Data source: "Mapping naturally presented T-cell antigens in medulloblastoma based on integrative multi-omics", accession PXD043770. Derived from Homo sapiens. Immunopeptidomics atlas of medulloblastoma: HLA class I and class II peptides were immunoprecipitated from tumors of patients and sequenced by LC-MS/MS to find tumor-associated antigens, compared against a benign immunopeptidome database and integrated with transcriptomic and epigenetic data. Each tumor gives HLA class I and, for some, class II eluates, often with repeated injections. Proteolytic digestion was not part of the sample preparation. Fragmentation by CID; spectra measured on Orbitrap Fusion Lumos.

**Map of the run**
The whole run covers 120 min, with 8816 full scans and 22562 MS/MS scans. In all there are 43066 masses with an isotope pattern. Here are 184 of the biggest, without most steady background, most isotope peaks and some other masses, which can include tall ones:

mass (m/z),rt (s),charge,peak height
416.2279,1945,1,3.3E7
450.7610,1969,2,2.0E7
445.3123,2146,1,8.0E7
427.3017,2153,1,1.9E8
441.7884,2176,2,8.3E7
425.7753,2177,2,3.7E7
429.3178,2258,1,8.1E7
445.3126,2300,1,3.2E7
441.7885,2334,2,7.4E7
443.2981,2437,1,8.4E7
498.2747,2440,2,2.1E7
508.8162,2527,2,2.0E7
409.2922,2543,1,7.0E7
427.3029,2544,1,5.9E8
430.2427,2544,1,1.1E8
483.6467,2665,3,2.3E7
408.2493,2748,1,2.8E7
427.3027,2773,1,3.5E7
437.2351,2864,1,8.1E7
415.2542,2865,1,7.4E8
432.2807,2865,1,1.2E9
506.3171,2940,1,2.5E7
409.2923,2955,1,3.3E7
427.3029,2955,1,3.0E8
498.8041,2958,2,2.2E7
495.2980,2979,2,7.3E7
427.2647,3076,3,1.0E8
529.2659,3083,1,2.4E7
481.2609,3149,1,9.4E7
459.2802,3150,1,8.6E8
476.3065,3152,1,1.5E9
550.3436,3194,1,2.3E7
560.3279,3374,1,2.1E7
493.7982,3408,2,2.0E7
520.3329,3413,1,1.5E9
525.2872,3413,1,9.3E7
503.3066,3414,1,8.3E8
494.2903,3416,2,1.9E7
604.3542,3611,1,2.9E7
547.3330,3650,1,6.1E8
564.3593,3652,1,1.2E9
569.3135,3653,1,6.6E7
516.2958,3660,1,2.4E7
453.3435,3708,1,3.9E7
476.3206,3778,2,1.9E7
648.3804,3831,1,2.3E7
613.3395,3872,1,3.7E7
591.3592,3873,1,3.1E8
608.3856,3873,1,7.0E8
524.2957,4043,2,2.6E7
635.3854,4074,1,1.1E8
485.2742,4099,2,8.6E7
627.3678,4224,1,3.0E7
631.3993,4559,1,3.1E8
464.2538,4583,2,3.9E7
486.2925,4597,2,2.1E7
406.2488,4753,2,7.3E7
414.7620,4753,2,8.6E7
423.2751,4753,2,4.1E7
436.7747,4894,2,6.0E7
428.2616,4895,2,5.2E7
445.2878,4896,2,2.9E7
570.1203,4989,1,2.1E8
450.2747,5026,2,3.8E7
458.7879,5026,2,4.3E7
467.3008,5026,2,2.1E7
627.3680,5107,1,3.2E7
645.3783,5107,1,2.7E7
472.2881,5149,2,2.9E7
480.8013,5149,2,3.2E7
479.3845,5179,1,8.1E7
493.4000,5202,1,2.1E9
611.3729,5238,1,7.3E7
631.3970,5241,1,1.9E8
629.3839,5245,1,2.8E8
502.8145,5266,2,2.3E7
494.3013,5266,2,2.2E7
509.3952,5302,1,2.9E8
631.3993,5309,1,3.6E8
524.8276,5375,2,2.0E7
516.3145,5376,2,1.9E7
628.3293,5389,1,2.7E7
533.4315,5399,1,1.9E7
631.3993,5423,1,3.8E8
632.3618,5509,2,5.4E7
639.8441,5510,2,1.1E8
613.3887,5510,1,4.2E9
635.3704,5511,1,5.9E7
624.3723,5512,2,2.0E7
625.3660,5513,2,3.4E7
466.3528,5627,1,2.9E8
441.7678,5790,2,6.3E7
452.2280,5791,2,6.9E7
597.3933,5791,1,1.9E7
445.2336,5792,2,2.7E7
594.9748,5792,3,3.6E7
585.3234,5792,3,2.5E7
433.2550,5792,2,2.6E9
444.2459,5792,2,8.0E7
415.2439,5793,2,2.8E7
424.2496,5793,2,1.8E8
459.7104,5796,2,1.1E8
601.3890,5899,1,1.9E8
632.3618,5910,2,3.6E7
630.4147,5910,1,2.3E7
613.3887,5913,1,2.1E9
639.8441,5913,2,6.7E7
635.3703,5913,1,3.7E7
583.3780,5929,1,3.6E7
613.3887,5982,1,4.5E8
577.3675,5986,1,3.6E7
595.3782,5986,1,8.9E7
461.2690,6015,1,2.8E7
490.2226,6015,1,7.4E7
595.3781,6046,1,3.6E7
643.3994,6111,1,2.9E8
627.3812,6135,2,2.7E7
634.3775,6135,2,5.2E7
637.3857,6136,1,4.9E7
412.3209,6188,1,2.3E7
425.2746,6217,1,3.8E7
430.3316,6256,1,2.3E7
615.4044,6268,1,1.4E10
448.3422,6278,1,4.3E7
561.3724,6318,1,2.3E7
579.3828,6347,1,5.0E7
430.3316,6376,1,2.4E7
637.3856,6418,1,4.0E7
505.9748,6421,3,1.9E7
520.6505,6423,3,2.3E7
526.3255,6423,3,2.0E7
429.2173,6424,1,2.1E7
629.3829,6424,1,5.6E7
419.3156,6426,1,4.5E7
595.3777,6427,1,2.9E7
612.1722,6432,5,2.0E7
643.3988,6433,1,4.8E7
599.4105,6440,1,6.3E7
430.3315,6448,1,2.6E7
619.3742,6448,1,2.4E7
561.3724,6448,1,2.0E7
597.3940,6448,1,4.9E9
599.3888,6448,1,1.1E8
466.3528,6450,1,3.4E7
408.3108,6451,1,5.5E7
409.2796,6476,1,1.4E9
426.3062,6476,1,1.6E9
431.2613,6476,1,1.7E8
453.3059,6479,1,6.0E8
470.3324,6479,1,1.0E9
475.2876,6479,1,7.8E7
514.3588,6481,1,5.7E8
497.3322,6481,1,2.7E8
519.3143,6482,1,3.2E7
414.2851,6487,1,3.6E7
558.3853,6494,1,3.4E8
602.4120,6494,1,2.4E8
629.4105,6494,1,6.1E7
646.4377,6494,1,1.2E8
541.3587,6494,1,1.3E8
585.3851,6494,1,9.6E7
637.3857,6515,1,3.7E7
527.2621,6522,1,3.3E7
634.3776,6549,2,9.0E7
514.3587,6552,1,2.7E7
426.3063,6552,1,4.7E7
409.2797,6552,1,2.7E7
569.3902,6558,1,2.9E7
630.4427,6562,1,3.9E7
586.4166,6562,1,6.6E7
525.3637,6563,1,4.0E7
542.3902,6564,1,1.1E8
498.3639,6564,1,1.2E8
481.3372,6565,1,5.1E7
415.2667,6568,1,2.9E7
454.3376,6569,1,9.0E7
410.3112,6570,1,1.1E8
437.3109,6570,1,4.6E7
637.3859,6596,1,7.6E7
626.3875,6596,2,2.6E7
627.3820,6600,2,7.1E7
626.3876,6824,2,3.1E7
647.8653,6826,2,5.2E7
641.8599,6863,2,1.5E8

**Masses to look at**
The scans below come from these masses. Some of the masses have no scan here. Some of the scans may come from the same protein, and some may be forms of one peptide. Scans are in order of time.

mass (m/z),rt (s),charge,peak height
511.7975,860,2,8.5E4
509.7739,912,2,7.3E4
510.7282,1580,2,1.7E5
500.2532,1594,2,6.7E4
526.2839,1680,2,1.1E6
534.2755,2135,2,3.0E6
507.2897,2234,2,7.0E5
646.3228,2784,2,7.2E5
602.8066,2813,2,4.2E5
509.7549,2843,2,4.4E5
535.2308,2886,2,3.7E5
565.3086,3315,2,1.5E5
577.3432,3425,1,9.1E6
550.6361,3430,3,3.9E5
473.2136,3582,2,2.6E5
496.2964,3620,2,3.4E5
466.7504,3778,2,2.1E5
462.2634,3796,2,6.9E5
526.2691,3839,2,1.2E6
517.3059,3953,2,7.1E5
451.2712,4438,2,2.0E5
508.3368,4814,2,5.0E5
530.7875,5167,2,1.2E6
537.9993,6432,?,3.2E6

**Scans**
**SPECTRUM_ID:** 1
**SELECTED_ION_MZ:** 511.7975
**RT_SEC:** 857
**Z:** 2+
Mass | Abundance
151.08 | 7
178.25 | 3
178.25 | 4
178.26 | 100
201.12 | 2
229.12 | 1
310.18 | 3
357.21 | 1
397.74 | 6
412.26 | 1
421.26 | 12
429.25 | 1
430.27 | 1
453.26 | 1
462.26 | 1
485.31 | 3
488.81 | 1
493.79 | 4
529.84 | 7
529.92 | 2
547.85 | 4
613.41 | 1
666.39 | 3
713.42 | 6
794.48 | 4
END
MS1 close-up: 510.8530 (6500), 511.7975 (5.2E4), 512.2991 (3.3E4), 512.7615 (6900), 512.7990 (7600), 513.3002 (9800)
Labelled peaks: 310.18 -> y2; 666.39 -> y5; 794.48 -> y6; 397.74 -> y6++; 462.26 -> y7++; 229.12 -> b2; 357.21 -> b3; 485.31 -> b4; 713.42 -> b6; 421.26 -> b7++; 453.26 -> y7-H2O++; 412.26 -> b7-H2O++; 201.12 -> a2
Assignment: VEKKIDKY
Match confidence: near certain, 99%

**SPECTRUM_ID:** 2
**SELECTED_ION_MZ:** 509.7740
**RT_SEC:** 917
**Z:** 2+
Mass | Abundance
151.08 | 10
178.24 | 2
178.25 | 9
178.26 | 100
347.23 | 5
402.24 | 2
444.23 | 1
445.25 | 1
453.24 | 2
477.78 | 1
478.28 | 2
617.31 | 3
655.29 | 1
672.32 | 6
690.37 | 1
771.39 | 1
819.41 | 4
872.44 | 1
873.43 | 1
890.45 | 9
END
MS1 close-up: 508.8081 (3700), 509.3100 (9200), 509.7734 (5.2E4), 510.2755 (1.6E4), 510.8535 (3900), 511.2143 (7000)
Labelled peaks: 347.23 -> y3; 690.37 -> y6; 819.41 -> y7; 890.45 -> y8; 672.32 -> b6; 771.39 -> b7; 872.44 -> b8; 655.29 -> b6-NH3
Assignment: KAEEVDVTK
Match confidence: near certain, 99%

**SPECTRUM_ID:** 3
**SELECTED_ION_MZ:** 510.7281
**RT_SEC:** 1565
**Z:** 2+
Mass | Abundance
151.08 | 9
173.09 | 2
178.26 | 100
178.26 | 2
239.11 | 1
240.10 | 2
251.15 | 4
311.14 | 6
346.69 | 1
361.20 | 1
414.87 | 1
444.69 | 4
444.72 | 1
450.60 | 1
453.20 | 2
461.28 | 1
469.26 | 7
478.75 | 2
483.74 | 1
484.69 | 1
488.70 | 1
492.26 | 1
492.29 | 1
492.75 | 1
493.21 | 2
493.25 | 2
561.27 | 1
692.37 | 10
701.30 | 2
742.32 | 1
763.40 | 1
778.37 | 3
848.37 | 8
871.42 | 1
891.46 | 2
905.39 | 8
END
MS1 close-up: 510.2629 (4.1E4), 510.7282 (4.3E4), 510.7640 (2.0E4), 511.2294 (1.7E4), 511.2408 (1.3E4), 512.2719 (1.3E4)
Labelled peaks: -
Assignment: no reliable match

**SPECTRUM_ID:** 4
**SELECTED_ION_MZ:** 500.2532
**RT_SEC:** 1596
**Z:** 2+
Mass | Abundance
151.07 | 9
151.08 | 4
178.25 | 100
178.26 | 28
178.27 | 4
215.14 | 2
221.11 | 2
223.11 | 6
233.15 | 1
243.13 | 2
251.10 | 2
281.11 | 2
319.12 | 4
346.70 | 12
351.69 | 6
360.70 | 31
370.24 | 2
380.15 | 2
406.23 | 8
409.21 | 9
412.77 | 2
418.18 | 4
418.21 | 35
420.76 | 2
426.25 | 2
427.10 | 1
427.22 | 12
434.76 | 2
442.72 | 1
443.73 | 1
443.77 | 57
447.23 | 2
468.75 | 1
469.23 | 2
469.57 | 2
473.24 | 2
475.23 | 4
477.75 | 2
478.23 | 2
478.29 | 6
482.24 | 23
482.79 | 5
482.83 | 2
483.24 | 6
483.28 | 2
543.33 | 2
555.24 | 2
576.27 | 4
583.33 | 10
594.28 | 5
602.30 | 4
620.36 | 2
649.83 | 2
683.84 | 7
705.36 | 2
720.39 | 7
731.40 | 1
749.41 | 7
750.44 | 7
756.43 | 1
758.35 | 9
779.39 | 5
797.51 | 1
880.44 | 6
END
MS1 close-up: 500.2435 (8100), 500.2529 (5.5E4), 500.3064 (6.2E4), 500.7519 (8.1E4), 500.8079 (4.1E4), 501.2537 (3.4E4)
Labelled peaks: 221.11 -> y2; 406.23 -> y4; 620.36 -> y6; 749.41 -> y7; 251.10 -> b2; 380.15 -> b3; 594.28 -> b5; 779.39 -> b7; 880.44 -> b8; 731.40 -> y7-H2O; 576.27 -> b5-H2O; 223.11 -> a2
Assignment: SYETIGKTT
Match confidence: very likely, 90%

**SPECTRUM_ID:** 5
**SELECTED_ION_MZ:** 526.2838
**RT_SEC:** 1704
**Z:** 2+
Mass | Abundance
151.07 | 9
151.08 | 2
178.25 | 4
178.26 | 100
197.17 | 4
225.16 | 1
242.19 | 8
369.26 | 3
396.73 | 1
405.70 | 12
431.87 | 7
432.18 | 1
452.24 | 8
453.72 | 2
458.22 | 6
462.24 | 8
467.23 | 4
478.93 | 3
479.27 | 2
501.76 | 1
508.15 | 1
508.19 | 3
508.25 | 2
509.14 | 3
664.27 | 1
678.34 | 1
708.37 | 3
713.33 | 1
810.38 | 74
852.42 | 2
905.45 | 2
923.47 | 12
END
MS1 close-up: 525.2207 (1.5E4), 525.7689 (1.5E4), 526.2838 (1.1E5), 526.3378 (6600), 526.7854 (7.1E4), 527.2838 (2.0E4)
Labelled peaks: -
Assignment: no peptide assigned

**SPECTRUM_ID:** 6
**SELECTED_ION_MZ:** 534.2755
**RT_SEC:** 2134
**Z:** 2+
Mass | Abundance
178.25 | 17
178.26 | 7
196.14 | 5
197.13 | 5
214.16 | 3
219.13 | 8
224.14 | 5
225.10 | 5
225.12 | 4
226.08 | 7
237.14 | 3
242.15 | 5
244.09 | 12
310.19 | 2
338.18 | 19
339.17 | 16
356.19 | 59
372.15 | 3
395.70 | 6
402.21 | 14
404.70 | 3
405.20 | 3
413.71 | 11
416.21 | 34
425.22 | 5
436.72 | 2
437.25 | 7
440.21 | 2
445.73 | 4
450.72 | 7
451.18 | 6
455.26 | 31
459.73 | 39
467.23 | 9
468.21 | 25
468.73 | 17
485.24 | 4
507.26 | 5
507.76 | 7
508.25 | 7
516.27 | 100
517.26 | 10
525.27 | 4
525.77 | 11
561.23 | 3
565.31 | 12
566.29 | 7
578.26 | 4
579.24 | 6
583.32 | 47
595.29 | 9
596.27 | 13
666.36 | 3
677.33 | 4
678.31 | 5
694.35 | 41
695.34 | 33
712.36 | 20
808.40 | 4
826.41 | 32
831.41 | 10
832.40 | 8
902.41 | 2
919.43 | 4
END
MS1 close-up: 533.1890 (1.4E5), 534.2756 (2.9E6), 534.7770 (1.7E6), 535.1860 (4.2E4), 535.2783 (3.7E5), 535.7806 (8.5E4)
Labelled peaks: 219.13 -> y2; 455.26 -> y4; 583.32 -> y5; 826.41 -> y7; 413.71 -> y7++; 242.15 -> b2; 356.19 -> b3; 485.24 -> b4; 712.36 -> b6; 425.22 -> b7++; 468.73 -> b8++; 437.25 -> y4-H2O; 565.31 -> y5-H2O; 566.29 -> y5-NH3; 808.40 -> y7-H2O; 404.70 -> y7-H2O++; 405.20 -> y7-NH3++; 224.14 -> b2-H2O; 225.12 -> b2-NH3; 338.18 -> b3-H2O; 339.17 -> b3-NH3; 467.23 -> b4-H2O; 468.21 -> b4-NH3; 595.29 -> b5-H2O; 596.27 -> b5-NH3; 694.35 -> b6-H2O; 695.34 -> b6-NH3; 831.41 -> b7-H2O; 832.40 -> b7-NH3; 416.21 -> b7-H2O++; 919.43 -> b8-NH3; 459.73 -> b8-H2O++; 214.16 -> a2; 525.27 -> precursor-H2O++; 225.10 -> int. HS; 226.08 -> int. NE-H2O; 237.14 -> int. VH; 244.09 -> int. NE; 372.15 -> int. NEQ
Assignment: QLNEQVHSL
Match confidence: near certain, 99%

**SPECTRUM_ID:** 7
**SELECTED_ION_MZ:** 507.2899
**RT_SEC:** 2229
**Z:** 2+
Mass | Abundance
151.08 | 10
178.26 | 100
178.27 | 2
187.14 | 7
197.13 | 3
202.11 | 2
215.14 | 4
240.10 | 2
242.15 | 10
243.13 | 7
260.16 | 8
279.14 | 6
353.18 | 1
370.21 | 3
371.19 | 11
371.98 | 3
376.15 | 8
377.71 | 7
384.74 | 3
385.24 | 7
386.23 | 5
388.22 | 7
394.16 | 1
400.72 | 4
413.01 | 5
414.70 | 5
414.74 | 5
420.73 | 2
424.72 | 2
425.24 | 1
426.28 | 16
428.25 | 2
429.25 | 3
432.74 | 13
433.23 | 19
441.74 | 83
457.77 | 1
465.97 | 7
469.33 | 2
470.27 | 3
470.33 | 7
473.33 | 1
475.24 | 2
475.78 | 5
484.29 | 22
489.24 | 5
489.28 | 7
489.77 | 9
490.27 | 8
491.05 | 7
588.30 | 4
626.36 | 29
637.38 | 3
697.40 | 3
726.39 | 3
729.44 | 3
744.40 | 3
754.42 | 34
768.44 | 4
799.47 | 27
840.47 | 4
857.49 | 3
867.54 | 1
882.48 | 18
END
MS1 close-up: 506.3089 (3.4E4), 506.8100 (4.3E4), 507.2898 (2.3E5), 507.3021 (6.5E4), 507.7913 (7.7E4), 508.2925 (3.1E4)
Labelled peaks: 260.16 -> y2; 388.22 -> y3; 588.30 -> y5; 744.40 -> y6; 857.49 -> y7; 429.25 -> y7++; 426.28 -> b4; 626.36 -> b6; 754.42 -> b7; 377.71 -> b7++; 882.48 -> b8; 441.74 -> b8++; 242.15 -> y2-H2O; 243.13 -> y2-NH3; 370.21 -> y3-H2O; 371.19 -> y3-NH3; 726.39 -> y6-H2O; 840.47 -> y7-NH3; 420.73 -> y7-NH3++; 432.74 -> b8-H2O++; 433.23 -> b8-NH3++; 470.27 -> int. LRAE
Assignment: GVLRAEQQI
Match confidence: near certain, 99%

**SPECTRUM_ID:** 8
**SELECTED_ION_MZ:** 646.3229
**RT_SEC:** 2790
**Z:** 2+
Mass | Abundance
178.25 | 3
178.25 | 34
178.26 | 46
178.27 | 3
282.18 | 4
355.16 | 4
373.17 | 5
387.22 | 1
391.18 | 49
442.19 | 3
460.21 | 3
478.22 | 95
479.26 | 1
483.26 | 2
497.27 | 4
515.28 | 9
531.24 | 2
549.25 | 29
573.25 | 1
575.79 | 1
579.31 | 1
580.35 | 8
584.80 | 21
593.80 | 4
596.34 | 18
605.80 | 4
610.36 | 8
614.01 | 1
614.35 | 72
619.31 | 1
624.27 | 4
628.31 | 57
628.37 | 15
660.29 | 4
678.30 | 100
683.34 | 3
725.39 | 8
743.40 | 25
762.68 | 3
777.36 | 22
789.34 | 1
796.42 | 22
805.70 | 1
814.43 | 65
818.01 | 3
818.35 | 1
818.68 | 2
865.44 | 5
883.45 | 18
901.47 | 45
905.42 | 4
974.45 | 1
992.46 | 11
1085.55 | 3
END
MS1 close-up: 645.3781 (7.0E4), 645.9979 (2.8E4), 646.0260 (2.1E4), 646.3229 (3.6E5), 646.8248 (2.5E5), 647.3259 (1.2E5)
Labelled peaks: 391.18 -> y4; 478.22 -> y5; 549.25 -> y6; 678.30 -> y7; 777.36 -> y8; 905.42 -> y9; 992.46 -> y10; 387.22 -> b4; 515.28 -> b5; 614.35 -> b6; 743.40 -> b7; 814.43 -> b8; 901.47 -> b9; 1085.55 -> b11; 373.17 -> y4-H2O; 460.21 -> y5-H2O; 531.24 -> y6-H2O; 660.29 -> y7-H2O; 974.45 -> y10-H2O; 282.18 -> b3-H2O; 497.27 -> b5-H2O; 596.34 -> b6-H2O; 725.39 -> b7-H2O; 796.42 -> b8-H2O; 883.45 -> b9-H2O
Assignment: ISVSQVEASPSTS
Match confidence: near certain, 99%

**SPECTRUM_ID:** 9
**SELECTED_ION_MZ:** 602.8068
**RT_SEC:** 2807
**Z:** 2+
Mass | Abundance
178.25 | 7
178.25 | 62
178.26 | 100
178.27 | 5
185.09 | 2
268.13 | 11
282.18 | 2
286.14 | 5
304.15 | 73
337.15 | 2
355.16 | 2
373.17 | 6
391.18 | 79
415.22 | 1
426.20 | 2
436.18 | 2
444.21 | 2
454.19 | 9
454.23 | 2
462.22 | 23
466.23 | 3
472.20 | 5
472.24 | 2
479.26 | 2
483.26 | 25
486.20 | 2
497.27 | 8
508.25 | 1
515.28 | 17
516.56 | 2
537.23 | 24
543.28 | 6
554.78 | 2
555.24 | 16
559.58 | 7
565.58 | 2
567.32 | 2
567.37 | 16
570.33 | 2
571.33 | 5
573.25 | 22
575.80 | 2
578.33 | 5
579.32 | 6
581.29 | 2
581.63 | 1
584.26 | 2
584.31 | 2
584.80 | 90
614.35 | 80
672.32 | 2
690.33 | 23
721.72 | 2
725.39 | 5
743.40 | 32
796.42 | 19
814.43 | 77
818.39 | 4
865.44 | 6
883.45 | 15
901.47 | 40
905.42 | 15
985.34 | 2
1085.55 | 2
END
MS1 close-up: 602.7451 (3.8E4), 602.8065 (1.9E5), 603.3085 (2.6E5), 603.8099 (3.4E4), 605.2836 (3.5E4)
Against scan 8, the neutral mass is about 87.03 Da lighter. Recurring here: that scan's b5, b6, b7, b8, b9 and b11. Shifted by that mass: that scan's y4 to 304.15 (y3 here), y5 to 391.18 (y4 here), y6 to 462.22 (y5 here), y8 to 690.33 (y7 here), y9 to 818.39 (y8 here).
Labelled peaks: 304.15 -> y3; 391.18 -> y4; 462.22 -> y5; 690.33 -> y7; 818.39 -> y8; 905.42 -> y9; 515.28 -> b5; 614.35 -> b6; 743.40 -> b7; 814.43 -> b8; 901.47 -> b9; 1085.55 -> b11; 286.14 -> y3-H2O; 373.17 -> y4-H2O; 444.21 -> y5-H2O; 573.25 -> y6-H2O; 672.32 -> y7-H2O; 282.18 -> b3-H2O; 497.27 -> b5-H2O; 725.39 -> b7-H2O; 796.42 -> b8-H2O; 883.45 -> b9-H2O; 185.09 -> int. SP
Assignment: ISVSQVEASPST
Match confidence: near certain, 99%

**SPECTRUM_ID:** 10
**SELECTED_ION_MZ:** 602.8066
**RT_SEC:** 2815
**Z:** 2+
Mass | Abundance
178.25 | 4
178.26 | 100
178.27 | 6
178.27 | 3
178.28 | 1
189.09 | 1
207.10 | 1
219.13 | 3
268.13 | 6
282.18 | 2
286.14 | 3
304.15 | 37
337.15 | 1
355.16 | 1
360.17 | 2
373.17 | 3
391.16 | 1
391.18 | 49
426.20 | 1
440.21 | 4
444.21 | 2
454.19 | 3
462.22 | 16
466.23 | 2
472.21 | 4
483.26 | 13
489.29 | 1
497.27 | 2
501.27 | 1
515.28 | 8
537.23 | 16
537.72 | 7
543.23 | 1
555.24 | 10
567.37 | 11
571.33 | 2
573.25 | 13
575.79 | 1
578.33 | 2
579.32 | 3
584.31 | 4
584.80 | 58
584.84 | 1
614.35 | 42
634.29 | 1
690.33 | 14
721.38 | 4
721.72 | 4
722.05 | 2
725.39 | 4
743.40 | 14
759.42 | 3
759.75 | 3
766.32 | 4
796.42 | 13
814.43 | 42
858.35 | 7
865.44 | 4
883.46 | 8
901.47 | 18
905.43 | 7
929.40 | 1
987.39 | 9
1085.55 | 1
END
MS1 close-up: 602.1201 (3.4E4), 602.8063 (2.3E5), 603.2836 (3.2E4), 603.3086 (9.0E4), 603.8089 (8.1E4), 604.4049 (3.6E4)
Same precursor as scan 9 and at about the same time. Shared peaks include that scan's b8, b9, b11, y3, y4, y5, y7 and y9.
Labelled peaks: 207.10 -> y2; 304.15 -> y3; 391.18 -> y4; 462.22 -> y5; 690.33 -> y7; 905.43 -> y9; 515.28 -> b5; 614.35 -> b6; 743.40 -> b7; 814.43 -> b8; 901.47 -> b9; 1085.55 -> b11; 189.09 -> y2-H2O; 286.14 -> y3-H2O; 373.17 -> y4-H2O; 444.21 -> y5-H2O; 573.25 -> y6-H2O; 282.18 -> b3-H2O; 497.27 -> b5-H2O; 725.39 -> b7-H2O; 796.42 -> b8-H2O; 883.46 -> b9-H2O
Assignment: ISVSQVEASPST
Match confidence: near certain, 99%

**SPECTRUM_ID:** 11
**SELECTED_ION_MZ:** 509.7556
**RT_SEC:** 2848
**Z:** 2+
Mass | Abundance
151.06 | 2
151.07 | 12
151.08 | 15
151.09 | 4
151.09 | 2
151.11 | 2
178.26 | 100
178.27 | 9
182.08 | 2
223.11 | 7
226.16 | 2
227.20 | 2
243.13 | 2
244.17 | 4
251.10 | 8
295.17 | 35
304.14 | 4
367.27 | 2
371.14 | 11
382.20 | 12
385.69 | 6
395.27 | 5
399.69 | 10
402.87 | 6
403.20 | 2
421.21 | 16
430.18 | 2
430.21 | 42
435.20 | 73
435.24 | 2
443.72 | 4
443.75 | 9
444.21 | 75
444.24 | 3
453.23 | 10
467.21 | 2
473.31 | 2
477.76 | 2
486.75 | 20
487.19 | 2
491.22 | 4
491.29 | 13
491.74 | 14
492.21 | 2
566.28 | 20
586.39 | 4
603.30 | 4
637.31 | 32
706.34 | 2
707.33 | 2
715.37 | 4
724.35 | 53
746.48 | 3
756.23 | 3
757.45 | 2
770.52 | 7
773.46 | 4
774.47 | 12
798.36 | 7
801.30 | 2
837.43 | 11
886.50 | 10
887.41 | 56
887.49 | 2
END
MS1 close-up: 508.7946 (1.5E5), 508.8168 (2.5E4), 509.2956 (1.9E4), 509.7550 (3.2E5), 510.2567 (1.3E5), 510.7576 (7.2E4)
Labelled peaks: 295.17 -> y2; 382.20 -> y3; 453.23 -> y4; 715.37 -> y6; 304.14 -> b2; 467.21 -> b3; 566.28 -> b4; 637.31 -> b5; 724.35 -> b6; 887.41 -> b7; 444.21 -> b7++; 706.34 -> b6-H2O; 435.20 -> b7-H2O++; 477.76 -> precursor-CH4SO++; 223.11 -> int. SY-CO; 251.10 -> int. SY; 421.21 -> int. YVAS
Assignment: M(+15.99)RYVASYL
Match confidence: near certain, 99%

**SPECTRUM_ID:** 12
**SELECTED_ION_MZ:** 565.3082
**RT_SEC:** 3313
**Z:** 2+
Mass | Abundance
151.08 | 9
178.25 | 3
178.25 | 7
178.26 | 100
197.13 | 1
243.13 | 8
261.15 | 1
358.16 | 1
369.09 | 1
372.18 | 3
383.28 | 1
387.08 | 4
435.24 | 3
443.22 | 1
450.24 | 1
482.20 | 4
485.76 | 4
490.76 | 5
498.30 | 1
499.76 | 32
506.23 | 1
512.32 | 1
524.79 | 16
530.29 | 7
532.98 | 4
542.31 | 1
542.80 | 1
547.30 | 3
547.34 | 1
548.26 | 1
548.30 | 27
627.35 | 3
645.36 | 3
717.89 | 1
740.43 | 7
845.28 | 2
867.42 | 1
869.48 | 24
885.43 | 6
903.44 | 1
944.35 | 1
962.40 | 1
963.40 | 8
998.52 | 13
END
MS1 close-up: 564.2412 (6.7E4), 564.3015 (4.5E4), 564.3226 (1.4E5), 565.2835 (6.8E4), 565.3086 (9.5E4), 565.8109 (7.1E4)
Labelled peaks: 261.15 -> y2; 903.44 -> y7; 383.28 -> b3; 512.32 -> b4; 627.35 -> b5; 740.43 -> b6; 869.48 -> b7; 435.24 -> b7++; 998.52 -> b8; 499.76 -> b8++; 243.13 -> y2-H2O; 372.18 -> y3-H2O; 885.43 -> y7-H2O; 443.22 -> y7-H2O++; 490.76 -> b8-H2O++; 358.16 -> int. EDL
Assignment: ILREDLEEL
Match confidence: very likely, 95%

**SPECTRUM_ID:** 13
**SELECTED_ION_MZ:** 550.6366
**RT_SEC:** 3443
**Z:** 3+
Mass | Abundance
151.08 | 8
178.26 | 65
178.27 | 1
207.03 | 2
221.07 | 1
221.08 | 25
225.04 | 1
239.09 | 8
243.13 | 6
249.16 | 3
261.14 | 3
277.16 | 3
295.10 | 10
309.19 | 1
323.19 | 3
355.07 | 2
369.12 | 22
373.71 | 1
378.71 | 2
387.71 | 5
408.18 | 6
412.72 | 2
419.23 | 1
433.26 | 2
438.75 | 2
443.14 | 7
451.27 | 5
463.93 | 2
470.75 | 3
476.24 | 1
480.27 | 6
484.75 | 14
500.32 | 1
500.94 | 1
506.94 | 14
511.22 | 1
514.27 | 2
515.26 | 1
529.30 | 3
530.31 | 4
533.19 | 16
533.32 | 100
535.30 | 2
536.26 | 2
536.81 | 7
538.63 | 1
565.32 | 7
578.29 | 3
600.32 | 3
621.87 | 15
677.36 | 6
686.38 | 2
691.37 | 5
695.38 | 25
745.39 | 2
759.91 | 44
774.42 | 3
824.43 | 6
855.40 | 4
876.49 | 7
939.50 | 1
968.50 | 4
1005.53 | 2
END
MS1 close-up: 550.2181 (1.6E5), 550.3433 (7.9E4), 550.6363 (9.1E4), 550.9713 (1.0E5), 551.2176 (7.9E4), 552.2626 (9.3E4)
Labelled peaks: 261.14 -> y2; 408.18 -> y3; 578.29 -> y5; 691.37 -> y6; 876.49 -> y8; 438.75 -> y8++; 1005.53 -> y9; 600.32 -> y11++; 451.27 -> b4; 323.19 -> b6++; 774.42 -> b7; 387.71 -> b7++; 480.27 -> b9++; 536.81 -> b10++; 565.32 -> b11++; 621.87 -> b12++; 695.38 -> b13++; 759.91 -> b14++; 243.13 -> y2-H2O; 433.26 -> b4-H2O; 530.31 -> b5-H2O; 378.71 -> b7-H2O++; 686.38 -> b13-H2O++; 529.30 -> precursor-CH4SO+++
Assignment: IHSLPPEGKLGIM(+15.99)EL
Match confidence: near certain, 98%

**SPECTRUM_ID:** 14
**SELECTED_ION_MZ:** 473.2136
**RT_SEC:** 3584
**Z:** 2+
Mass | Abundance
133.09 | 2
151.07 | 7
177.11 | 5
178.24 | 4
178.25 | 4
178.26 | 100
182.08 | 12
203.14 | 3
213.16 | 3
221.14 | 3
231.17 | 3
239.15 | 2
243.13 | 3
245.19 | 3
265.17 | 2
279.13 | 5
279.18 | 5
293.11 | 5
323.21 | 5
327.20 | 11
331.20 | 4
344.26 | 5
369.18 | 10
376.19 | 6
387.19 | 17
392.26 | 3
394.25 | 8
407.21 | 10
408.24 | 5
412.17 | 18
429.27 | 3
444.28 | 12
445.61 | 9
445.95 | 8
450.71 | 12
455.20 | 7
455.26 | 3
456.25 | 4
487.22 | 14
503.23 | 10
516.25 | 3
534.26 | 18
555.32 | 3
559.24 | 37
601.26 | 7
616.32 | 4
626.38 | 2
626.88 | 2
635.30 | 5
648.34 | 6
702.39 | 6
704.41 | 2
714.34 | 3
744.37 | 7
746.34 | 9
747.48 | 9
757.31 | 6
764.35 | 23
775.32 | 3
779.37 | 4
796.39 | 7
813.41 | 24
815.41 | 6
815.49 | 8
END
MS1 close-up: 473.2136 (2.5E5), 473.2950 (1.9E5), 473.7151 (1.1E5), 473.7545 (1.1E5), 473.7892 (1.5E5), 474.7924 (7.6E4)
Labelled peaks: 182.08 -> y1; 412.17 -> y3; 559.24 -> y4; 775.32 -> y6; 387.19 -> b4; 534.26 -> b5; 635.30 -> b6; 764.35 -> b7; 293.11 -> y2-H2O; 757.31 -> y6-H2O; 369.18 -> b4-H2O; 516.25 -> b5-H2O; 746.34 -> b7-H2O
Assignment: GLSEFTEY
Match confidence: near certain, 99%

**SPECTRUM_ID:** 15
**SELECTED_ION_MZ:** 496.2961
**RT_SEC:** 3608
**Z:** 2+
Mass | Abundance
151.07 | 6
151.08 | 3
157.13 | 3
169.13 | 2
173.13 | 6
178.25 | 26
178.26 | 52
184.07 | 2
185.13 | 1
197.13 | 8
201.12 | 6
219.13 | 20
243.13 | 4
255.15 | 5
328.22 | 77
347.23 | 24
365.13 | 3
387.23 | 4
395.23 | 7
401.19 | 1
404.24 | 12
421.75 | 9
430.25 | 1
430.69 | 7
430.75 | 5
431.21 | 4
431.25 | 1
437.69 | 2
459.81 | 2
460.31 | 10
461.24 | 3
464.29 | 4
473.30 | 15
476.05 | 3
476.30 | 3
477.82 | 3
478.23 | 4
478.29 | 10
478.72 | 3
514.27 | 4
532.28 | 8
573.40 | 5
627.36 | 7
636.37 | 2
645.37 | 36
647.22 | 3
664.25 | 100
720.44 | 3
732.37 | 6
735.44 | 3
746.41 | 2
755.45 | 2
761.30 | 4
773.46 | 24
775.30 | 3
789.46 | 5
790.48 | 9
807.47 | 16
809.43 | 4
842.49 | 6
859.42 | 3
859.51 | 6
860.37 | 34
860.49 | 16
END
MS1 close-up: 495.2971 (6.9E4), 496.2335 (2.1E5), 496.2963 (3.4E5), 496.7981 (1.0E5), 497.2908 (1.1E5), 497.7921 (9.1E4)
Labelled peaks: 219.13 -> y2; 347.23 -> y3; 460.31 -> y4; 573.40 -> y5; 720.44 -> y6; 807.47 -> y7; 404.24 -> y7++; 185.13 -> b2; 532.28 -> b5; 645.37 -> b6; 773.46 -> b7; 387.23 -> b7++; 860.49 -> b8; 430.75 -> b8++; 201.12 -> y2-H2O; 395.23 -> y7-H2O++; 401.19 -> b4-H2O; 514.27 -> b5-H2O; 627.36 -> b6-H2O; 755.45 -> b7-H2O; 842.49 -> b8-H2O; 421.75 -> b8-H2O++; 157.13 -> a2; 461.24 -> int. LSM(+15.99)I
Assignment: ALSM(+15.99)IIKSL
Match confidence: likely, 75%
Alternatives: ALSM(+15.99)LIKSI - long shot, 20%
The sequence fits with Ile and with Leu.

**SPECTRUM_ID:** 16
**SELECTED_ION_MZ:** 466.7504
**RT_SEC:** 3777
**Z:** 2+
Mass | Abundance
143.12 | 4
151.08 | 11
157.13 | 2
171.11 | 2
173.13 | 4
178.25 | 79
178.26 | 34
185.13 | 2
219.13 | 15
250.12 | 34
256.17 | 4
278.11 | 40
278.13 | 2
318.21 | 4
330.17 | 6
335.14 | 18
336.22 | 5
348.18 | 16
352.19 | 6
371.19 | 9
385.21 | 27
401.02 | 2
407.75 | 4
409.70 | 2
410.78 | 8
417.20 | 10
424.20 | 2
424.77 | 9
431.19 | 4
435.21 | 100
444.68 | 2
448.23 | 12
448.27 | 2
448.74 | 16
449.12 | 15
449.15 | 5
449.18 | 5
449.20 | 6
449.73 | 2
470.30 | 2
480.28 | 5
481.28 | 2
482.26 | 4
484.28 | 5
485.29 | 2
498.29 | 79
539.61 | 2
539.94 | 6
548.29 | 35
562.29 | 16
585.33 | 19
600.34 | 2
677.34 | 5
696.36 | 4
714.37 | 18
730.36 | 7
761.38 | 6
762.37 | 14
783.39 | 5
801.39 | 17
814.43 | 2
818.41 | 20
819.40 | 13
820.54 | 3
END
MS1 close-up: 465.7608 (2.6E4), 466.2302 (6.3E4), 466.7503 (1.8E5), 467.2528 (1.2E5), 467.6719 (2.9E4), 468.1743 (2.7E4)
Labelled peaks: 219.13 -> y2; 348.18 -> y3; 435.21 -> y4; 548.29 -> y5; 677.34 -> y6; 185.13 -> b2; 256.17 -> b3; 385.21 -> b4; 498.29 -> b5; 585.33 -> b6; 714.37 -> b7; 330.17 -> y3-H2O; 417.20 -> y4-H2O; 730.36 -> y7-H2O; 480.28 -> b5-H2O; 696.36 -> b7-H2O; 783.39 -> b8-H2O; 157.13 -> a2; 470.30 -> a5
Assignment: ALAELSESL
Match confidence: near certain, 99%

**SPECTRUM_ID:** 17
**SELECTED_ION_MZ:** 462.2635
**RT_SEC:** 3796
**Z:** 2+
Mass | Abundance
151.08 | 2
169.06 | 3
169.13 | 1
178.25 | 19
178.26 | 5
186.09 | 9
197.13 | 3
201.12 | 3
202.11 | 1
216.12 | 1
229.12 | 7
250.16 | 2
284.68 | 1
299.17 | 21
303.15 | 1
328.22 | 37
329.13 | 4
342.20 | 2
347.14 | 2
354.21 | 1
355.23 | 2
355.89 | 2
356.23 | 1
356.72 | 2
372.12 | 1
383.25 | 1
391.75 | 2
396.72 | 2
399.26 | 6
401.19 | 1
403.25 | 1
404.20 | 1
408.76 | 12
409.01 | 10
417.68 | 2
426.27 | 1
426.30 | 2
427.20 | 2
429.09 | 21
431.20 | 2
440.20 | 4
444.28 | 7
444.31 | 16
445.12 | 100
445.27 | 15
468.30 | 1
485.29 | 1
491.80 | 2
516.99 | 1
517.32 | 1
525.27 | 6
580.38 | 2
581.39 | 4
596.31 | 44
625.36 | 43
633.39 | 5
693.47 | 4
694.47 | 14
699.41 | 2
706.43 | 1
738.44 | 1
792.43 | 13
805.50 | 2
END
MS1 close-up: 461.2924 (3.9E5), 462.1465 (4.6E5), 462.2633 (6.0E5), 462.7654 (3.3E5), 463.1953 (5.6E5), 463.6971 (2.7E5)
Labelled peaks: 328.22 -> y3; 399.26 -> y4; 625.36 -> y6; 738.44 -> y7; 186.09 -> b2; 299.17 -> b3; 525.27 -> b5; 596.31 -> b6; 792.43 -> b8; 169.06 -> b2-NH3
Assignment: GQLPEAPVI
Match confidence: near certain, 99%

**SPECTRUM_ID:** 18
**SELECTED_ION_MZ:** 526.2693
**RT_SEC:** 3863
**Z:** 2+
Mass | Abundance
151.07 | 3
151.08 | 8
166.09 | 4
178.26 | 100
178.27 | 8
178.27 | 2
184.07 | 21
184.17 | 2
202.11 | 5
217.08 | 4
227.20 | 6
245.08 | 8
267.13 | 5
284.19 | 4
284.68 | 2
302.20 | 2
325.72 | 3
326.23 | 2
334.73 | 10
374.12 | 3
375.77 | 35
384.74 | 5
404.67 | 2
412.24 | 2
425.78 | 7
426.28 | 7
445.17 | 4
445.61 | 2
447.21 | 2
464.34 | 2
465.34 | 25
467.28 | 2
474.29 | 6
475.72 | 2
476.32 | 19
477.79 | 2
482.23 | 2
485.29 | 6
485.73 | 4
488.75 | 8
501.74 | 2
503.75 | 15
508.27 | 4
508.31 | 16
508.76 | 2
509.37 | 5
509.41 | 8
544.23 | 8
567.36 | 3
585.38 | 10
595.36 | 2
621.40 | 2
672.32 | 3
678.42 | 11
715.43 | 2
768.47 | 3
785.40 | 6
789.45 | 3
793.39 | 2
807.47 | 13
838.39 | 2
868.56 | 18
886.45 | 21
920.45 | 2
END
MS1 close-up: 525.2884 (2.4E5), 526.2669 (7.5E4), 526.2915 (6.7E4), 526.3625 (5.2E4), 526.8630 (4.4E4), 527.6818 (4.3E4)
Labelled peaks: 166.09 -> y1; 267.13 -> y2; 508.31 -> y4; 621.40 -> y5; 678.42 -> y6; 807.47 -> y7; 245.08 -> b2; 374.12 -> b3; 544.23 -> b5; 672.32 -> b6; 785.40 -> b7; 886.45 -> b8; 302.20 -> y5-H2O++; 789.45 -> y7-H2O; 217.08 -> a2
Assignment: DEEGLKLTF
Match confidence: near certain, 99%

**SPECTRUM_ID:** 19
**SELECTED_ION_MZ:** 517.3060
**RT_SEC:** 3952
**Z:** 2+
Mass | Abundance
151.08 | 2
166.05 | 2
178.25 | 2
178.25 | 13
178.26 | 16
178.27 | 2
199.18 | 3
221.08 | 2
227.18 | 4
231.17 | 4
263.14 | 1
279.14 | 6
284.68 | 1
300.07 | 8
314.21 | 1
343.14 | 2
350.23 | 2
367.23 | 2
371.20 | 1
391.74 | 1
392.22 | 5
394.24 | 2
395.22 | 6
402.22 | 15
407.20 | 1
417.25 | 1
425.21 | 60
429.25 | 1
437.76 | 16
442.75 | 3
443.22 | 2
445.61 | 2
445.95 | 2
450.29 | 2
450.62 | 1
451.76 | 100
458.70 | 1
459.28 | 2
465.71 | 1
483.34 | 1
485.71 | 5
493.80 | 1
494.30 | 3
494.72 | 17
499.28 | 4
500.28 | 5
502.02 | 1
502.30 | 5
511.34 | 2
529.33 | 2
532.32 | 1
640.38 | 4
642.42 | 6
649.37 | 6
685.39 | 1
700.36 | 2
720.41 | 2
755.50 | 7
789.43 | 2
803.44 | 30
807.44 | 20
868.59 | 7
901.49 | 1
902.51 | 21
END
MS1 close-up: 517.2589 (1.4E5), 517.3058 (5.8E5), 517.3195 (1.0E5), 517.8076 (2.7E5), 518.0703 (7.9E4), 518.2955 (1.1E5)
Labelled peaks: 231.17 -> y2; 394.24 -> y3; 511.34 -> b5; 640.38 -> b6; 803.44 -> b7; 402.22 -> b7++; 902.51 -> b8; 451.76 -> b8++; 442.75 -> b8-H2O++; 483.34 -> a5; 263.14 -> int. YV
Assignment: RLAGLEYVL
Match confidence: very likely, 95%

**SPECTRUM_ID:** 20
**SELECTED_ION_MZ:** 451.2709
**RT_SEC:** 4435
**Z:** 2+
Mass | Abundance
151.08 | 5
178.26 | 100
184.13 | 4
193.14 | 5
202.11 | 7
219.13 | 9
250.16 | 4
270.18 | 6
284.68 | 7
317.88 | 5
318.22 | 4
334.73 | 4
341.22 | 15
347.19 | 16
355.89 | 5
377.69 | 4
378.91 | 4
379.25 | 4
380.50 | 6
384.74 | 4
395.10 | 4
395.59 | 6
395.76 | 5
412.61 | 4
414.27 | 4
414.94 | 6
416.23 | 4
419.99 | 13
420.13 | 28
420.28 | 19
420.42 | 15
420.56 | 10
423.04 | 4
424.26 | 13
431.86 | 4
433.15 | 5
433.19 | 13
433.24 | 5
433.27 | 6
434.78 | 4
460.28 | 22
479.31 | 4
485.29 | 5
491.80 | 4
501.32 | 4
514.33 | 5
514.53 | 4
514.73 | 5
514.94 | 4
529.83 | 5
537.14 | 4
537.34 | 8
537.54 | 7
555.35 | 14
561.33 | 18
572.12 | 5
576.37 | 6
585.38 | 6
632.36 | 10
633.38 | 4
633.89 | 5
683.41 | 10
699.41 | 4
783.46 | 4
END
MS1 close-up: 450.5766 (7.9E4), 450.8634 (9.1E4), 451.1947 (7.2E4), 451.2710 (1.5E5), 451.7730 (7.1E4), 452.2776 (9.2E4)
Labelled peaks: 219.13 -> y2; 347.19 -> y3; 460.28 -> y4; 561.33 -> y5; 632.36 -> y6; 270.18 -> b3; 341.22 -> b4; 555.35 -> b6; 683.41 -> b7; 424.26 -> b5-H2O; 537.34 -> b6-H2O
Assignment: GLVATLQSL
Match confidence: near certain, 99%

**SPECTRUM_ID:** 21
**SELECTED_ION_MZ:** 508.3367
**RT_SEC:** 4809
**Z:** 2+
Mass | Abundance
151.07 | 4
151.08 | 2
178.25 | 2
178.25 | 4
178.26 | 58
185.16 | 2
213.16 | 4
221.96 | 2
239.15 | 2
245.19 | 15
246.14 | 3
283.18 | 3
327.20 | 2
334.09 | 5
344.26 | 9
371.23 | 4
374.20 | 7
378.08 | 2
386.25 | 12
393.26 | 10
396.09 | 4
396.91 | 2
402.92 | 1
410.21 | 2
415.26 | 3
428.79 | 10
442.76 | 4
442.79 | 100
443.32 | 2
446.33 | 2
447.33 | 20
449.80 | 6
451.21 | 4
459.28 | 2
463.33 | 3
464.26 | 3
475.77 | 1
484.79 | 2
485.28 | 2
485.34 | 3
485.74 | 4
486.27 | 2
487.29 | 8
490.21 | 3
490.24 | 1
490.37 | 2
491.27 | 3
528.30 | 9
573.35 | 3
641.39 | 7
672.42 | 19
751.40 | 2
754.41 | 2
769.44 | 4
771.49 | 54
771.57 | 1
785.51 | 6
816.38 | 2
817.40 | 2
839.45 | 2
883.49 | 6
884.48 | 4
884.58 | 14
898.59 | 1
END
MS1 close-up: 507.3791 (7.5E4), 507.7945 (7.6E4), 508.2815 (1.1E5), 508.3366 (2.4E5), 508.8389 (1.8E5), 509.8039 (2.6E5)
Labelled peaks: 245.19 -> y2; 344.26 -> y3; 443.32 -> y4; 573.35 -> b5; 672.42 -> b6; 771.49 -> b7; 386.25 -> b7++; 884.58 -> b8; 442.79 -> b8++; 239.15 -> b2-NH3; 185.16 -> int. VL-CO; 213.16 -> int. VL
Assignment: VRVAFVVLL
Match confidence: near certain, 98%

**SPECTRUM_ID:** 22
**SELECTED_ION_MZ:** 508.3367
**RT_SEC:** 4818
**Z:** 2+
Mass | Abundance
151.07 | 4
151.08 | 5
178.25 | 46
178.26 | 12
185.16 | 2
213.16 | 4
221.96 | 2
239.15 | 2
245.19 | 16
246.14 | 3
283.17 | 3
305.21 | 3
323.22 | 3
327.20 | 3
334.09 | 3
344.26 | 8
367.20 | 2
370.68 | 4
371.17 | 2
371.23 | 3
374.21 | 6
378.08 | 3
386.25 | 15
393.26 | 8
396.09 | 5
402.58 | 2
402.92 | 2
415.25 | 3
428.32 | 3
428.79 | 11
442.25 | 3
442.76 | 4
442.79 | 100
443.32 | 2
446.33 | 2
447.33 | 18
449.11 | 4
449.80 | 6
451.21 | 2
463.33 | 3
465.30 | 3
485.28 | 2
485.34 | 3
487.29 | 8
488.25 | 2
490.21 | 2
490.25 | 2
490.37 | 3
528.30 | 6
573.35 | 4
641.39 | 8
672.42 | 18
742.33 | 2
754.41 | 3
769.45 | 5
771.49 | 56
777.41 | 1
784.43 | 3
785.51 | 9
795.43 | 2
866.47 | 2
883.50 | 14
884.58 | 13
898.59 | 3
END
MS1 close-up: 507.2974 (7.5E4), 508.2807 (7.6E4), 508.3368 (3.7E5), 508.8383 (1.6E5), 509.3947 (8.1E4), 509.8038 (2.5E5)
The same precursor as scan 21 and at about the same time. Recurring here: scan 21's b6, b7, b7++, b8, b8++, y2, y3 and y4.
Labelled peaks: 245.19 -> y2; 344.26 -> y3; 443.32 -> y4; 573.35 -> b5; 672.42 -> b6; 771.49 -> b7; 386.25 -> b7++; 884.58 -> b8; 442.79 -> b8++; 239.15 -> b2-NH3; 185.16 -> int. VL-CO; 213.16 -> int. VL
Assignment: VRVAFVVLL
Match confidence: very likely, 95%

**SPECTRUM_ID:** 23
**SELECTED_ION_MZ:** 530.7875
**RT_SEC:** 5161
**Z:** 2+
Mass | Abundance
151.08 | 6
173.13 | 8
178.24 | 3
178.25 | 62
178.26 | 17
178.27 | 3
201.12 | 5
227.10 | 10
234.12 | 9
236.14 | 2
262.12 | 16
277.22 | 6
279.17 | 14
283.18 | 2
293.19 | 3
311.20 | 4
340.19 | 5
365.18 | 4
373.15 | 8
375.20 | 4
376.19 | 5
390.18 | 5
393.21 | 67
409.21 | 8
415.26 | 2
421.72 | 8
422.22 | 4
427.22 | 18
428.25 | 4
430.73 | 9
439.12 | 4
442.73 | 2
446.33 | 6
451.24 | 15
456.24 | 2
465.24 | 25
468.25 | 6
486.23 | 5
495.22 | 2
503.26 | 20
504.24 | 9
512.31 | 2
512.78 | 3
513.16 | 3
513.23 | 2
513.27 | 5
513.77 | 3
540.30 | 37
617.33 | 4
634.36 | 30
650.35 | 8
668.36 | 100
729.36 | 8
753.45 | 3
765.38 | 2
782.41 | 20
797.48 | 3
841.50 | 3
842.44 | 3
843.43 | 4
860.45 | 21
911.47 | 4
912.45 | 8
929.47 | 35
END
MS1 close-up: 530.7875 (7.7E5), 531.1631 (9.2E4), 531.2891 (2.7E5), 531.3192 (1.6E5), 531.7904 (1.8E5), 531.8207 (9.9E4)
Labelled peaks: 279.17 -> y2; 393.21 -> y3; 634.36 -> y5; 860.45 -> y7; 201.12 -> b2; 427.22 -> b4; 540.30 -> b5; 668.36 -> b6; 782.41 -> b7; 929.47 -> b8; 375.20 -> y3-H2O; 376.19 -> y3-NH3; 503.26 -> y4-H2O; 504.24 -> y4-NH3; 617.33 -> y5-NH3; 842.44 -> y7-H2O; 843.43 -> y7-NH3; 409.21 -> b4-H2O; 650.35 -> b6-H2O; 765.38 -> b7-NH3; 911.47 -> b8-H2O; 912.45 -> b8-NH3; 173.13 -> a2; 512.31 -> a5; 227.10 -> int. PE; 234.12 -> int. NF-CO; 262.12 -> int. NF; 340.19 -> int. LPE; 390.18 -> int. QNF; 468.25 -> int. PELQ; 729.36 -> int. PELQNF
Assignment: SLPELQNFL
Match confidence: likely, 75%
Alternatives: SIPELQNFL - long shot, 25%
The sequence fits with Ile and with Leu.

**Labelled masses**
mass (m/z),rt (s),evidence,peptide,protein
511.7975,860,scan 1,VEKKIDKY,RPL13A
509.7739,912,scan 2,KAEEVDVTK,MAP1B
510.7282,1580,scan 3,no label,-
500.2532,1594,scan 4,SYETIGKTT,MAP1B
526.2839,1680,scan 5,no label,-
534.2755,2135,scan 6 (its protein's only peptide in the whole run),QLNEQVHSL,MAPRE2 (rests on one peptide)
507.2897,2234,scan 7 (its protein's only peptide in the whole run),GVLRAEQQI,NCOA4 (rests on one peptide)
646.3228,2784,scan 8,ISVSQVEASPSTS,MAP1B
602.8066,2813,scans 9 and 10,ISVSQVEASPST,MAP1B
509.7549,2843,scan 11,M(+15.99)RYVASYL,RPLP2
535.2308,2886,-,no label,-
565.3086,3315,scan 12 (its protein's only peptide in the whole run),ILREDLEEL,CYB5R1 (rests on one peptide)
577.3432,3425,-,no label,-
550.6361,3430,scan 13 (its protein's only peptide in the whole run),IHSLPPEGKLGIM(+15.99)EL,COX8A (rests on one peptide)
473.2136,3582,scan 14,GLSEFTEY,MAP1B
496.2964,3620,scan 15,ALSM(+15.99)IIKSL (I or L uncertain),USP9X (or a close relative)
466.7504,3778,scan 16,ALAELSESL,IRF2BPL
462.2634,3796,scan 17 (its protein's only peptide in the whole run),GQLPEAPVI,ADAR (rests on one peptide)
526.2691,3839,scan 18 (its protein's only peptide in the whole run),DEEGLKLTF,CHD8 (rests on one peptide)
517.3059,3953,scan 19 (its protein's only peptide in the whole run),RLAGLEYVL,RPF2 (rests on one peptide)
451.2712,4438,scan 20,GLVATLQSL,IFI6
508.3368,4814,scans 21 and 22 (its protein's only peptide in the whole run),VRVAFVVLL,CCN2 (rests on one peptide)
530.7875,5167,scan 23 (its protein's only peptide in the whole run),SLPELQNFL (I or L uncertain),RASSF3 (or a close relative) (rests on one peptide)
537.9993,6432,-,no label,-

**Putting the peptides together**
- Scans 2, 4, 8, 9, 10 and 14: 5 peptides of Microtubule-associated protein 1B (MAP1B, P46821). These scans cover residues 225-232, 844-852, 1721-1733 and 1922-1930 of its 2468 residues.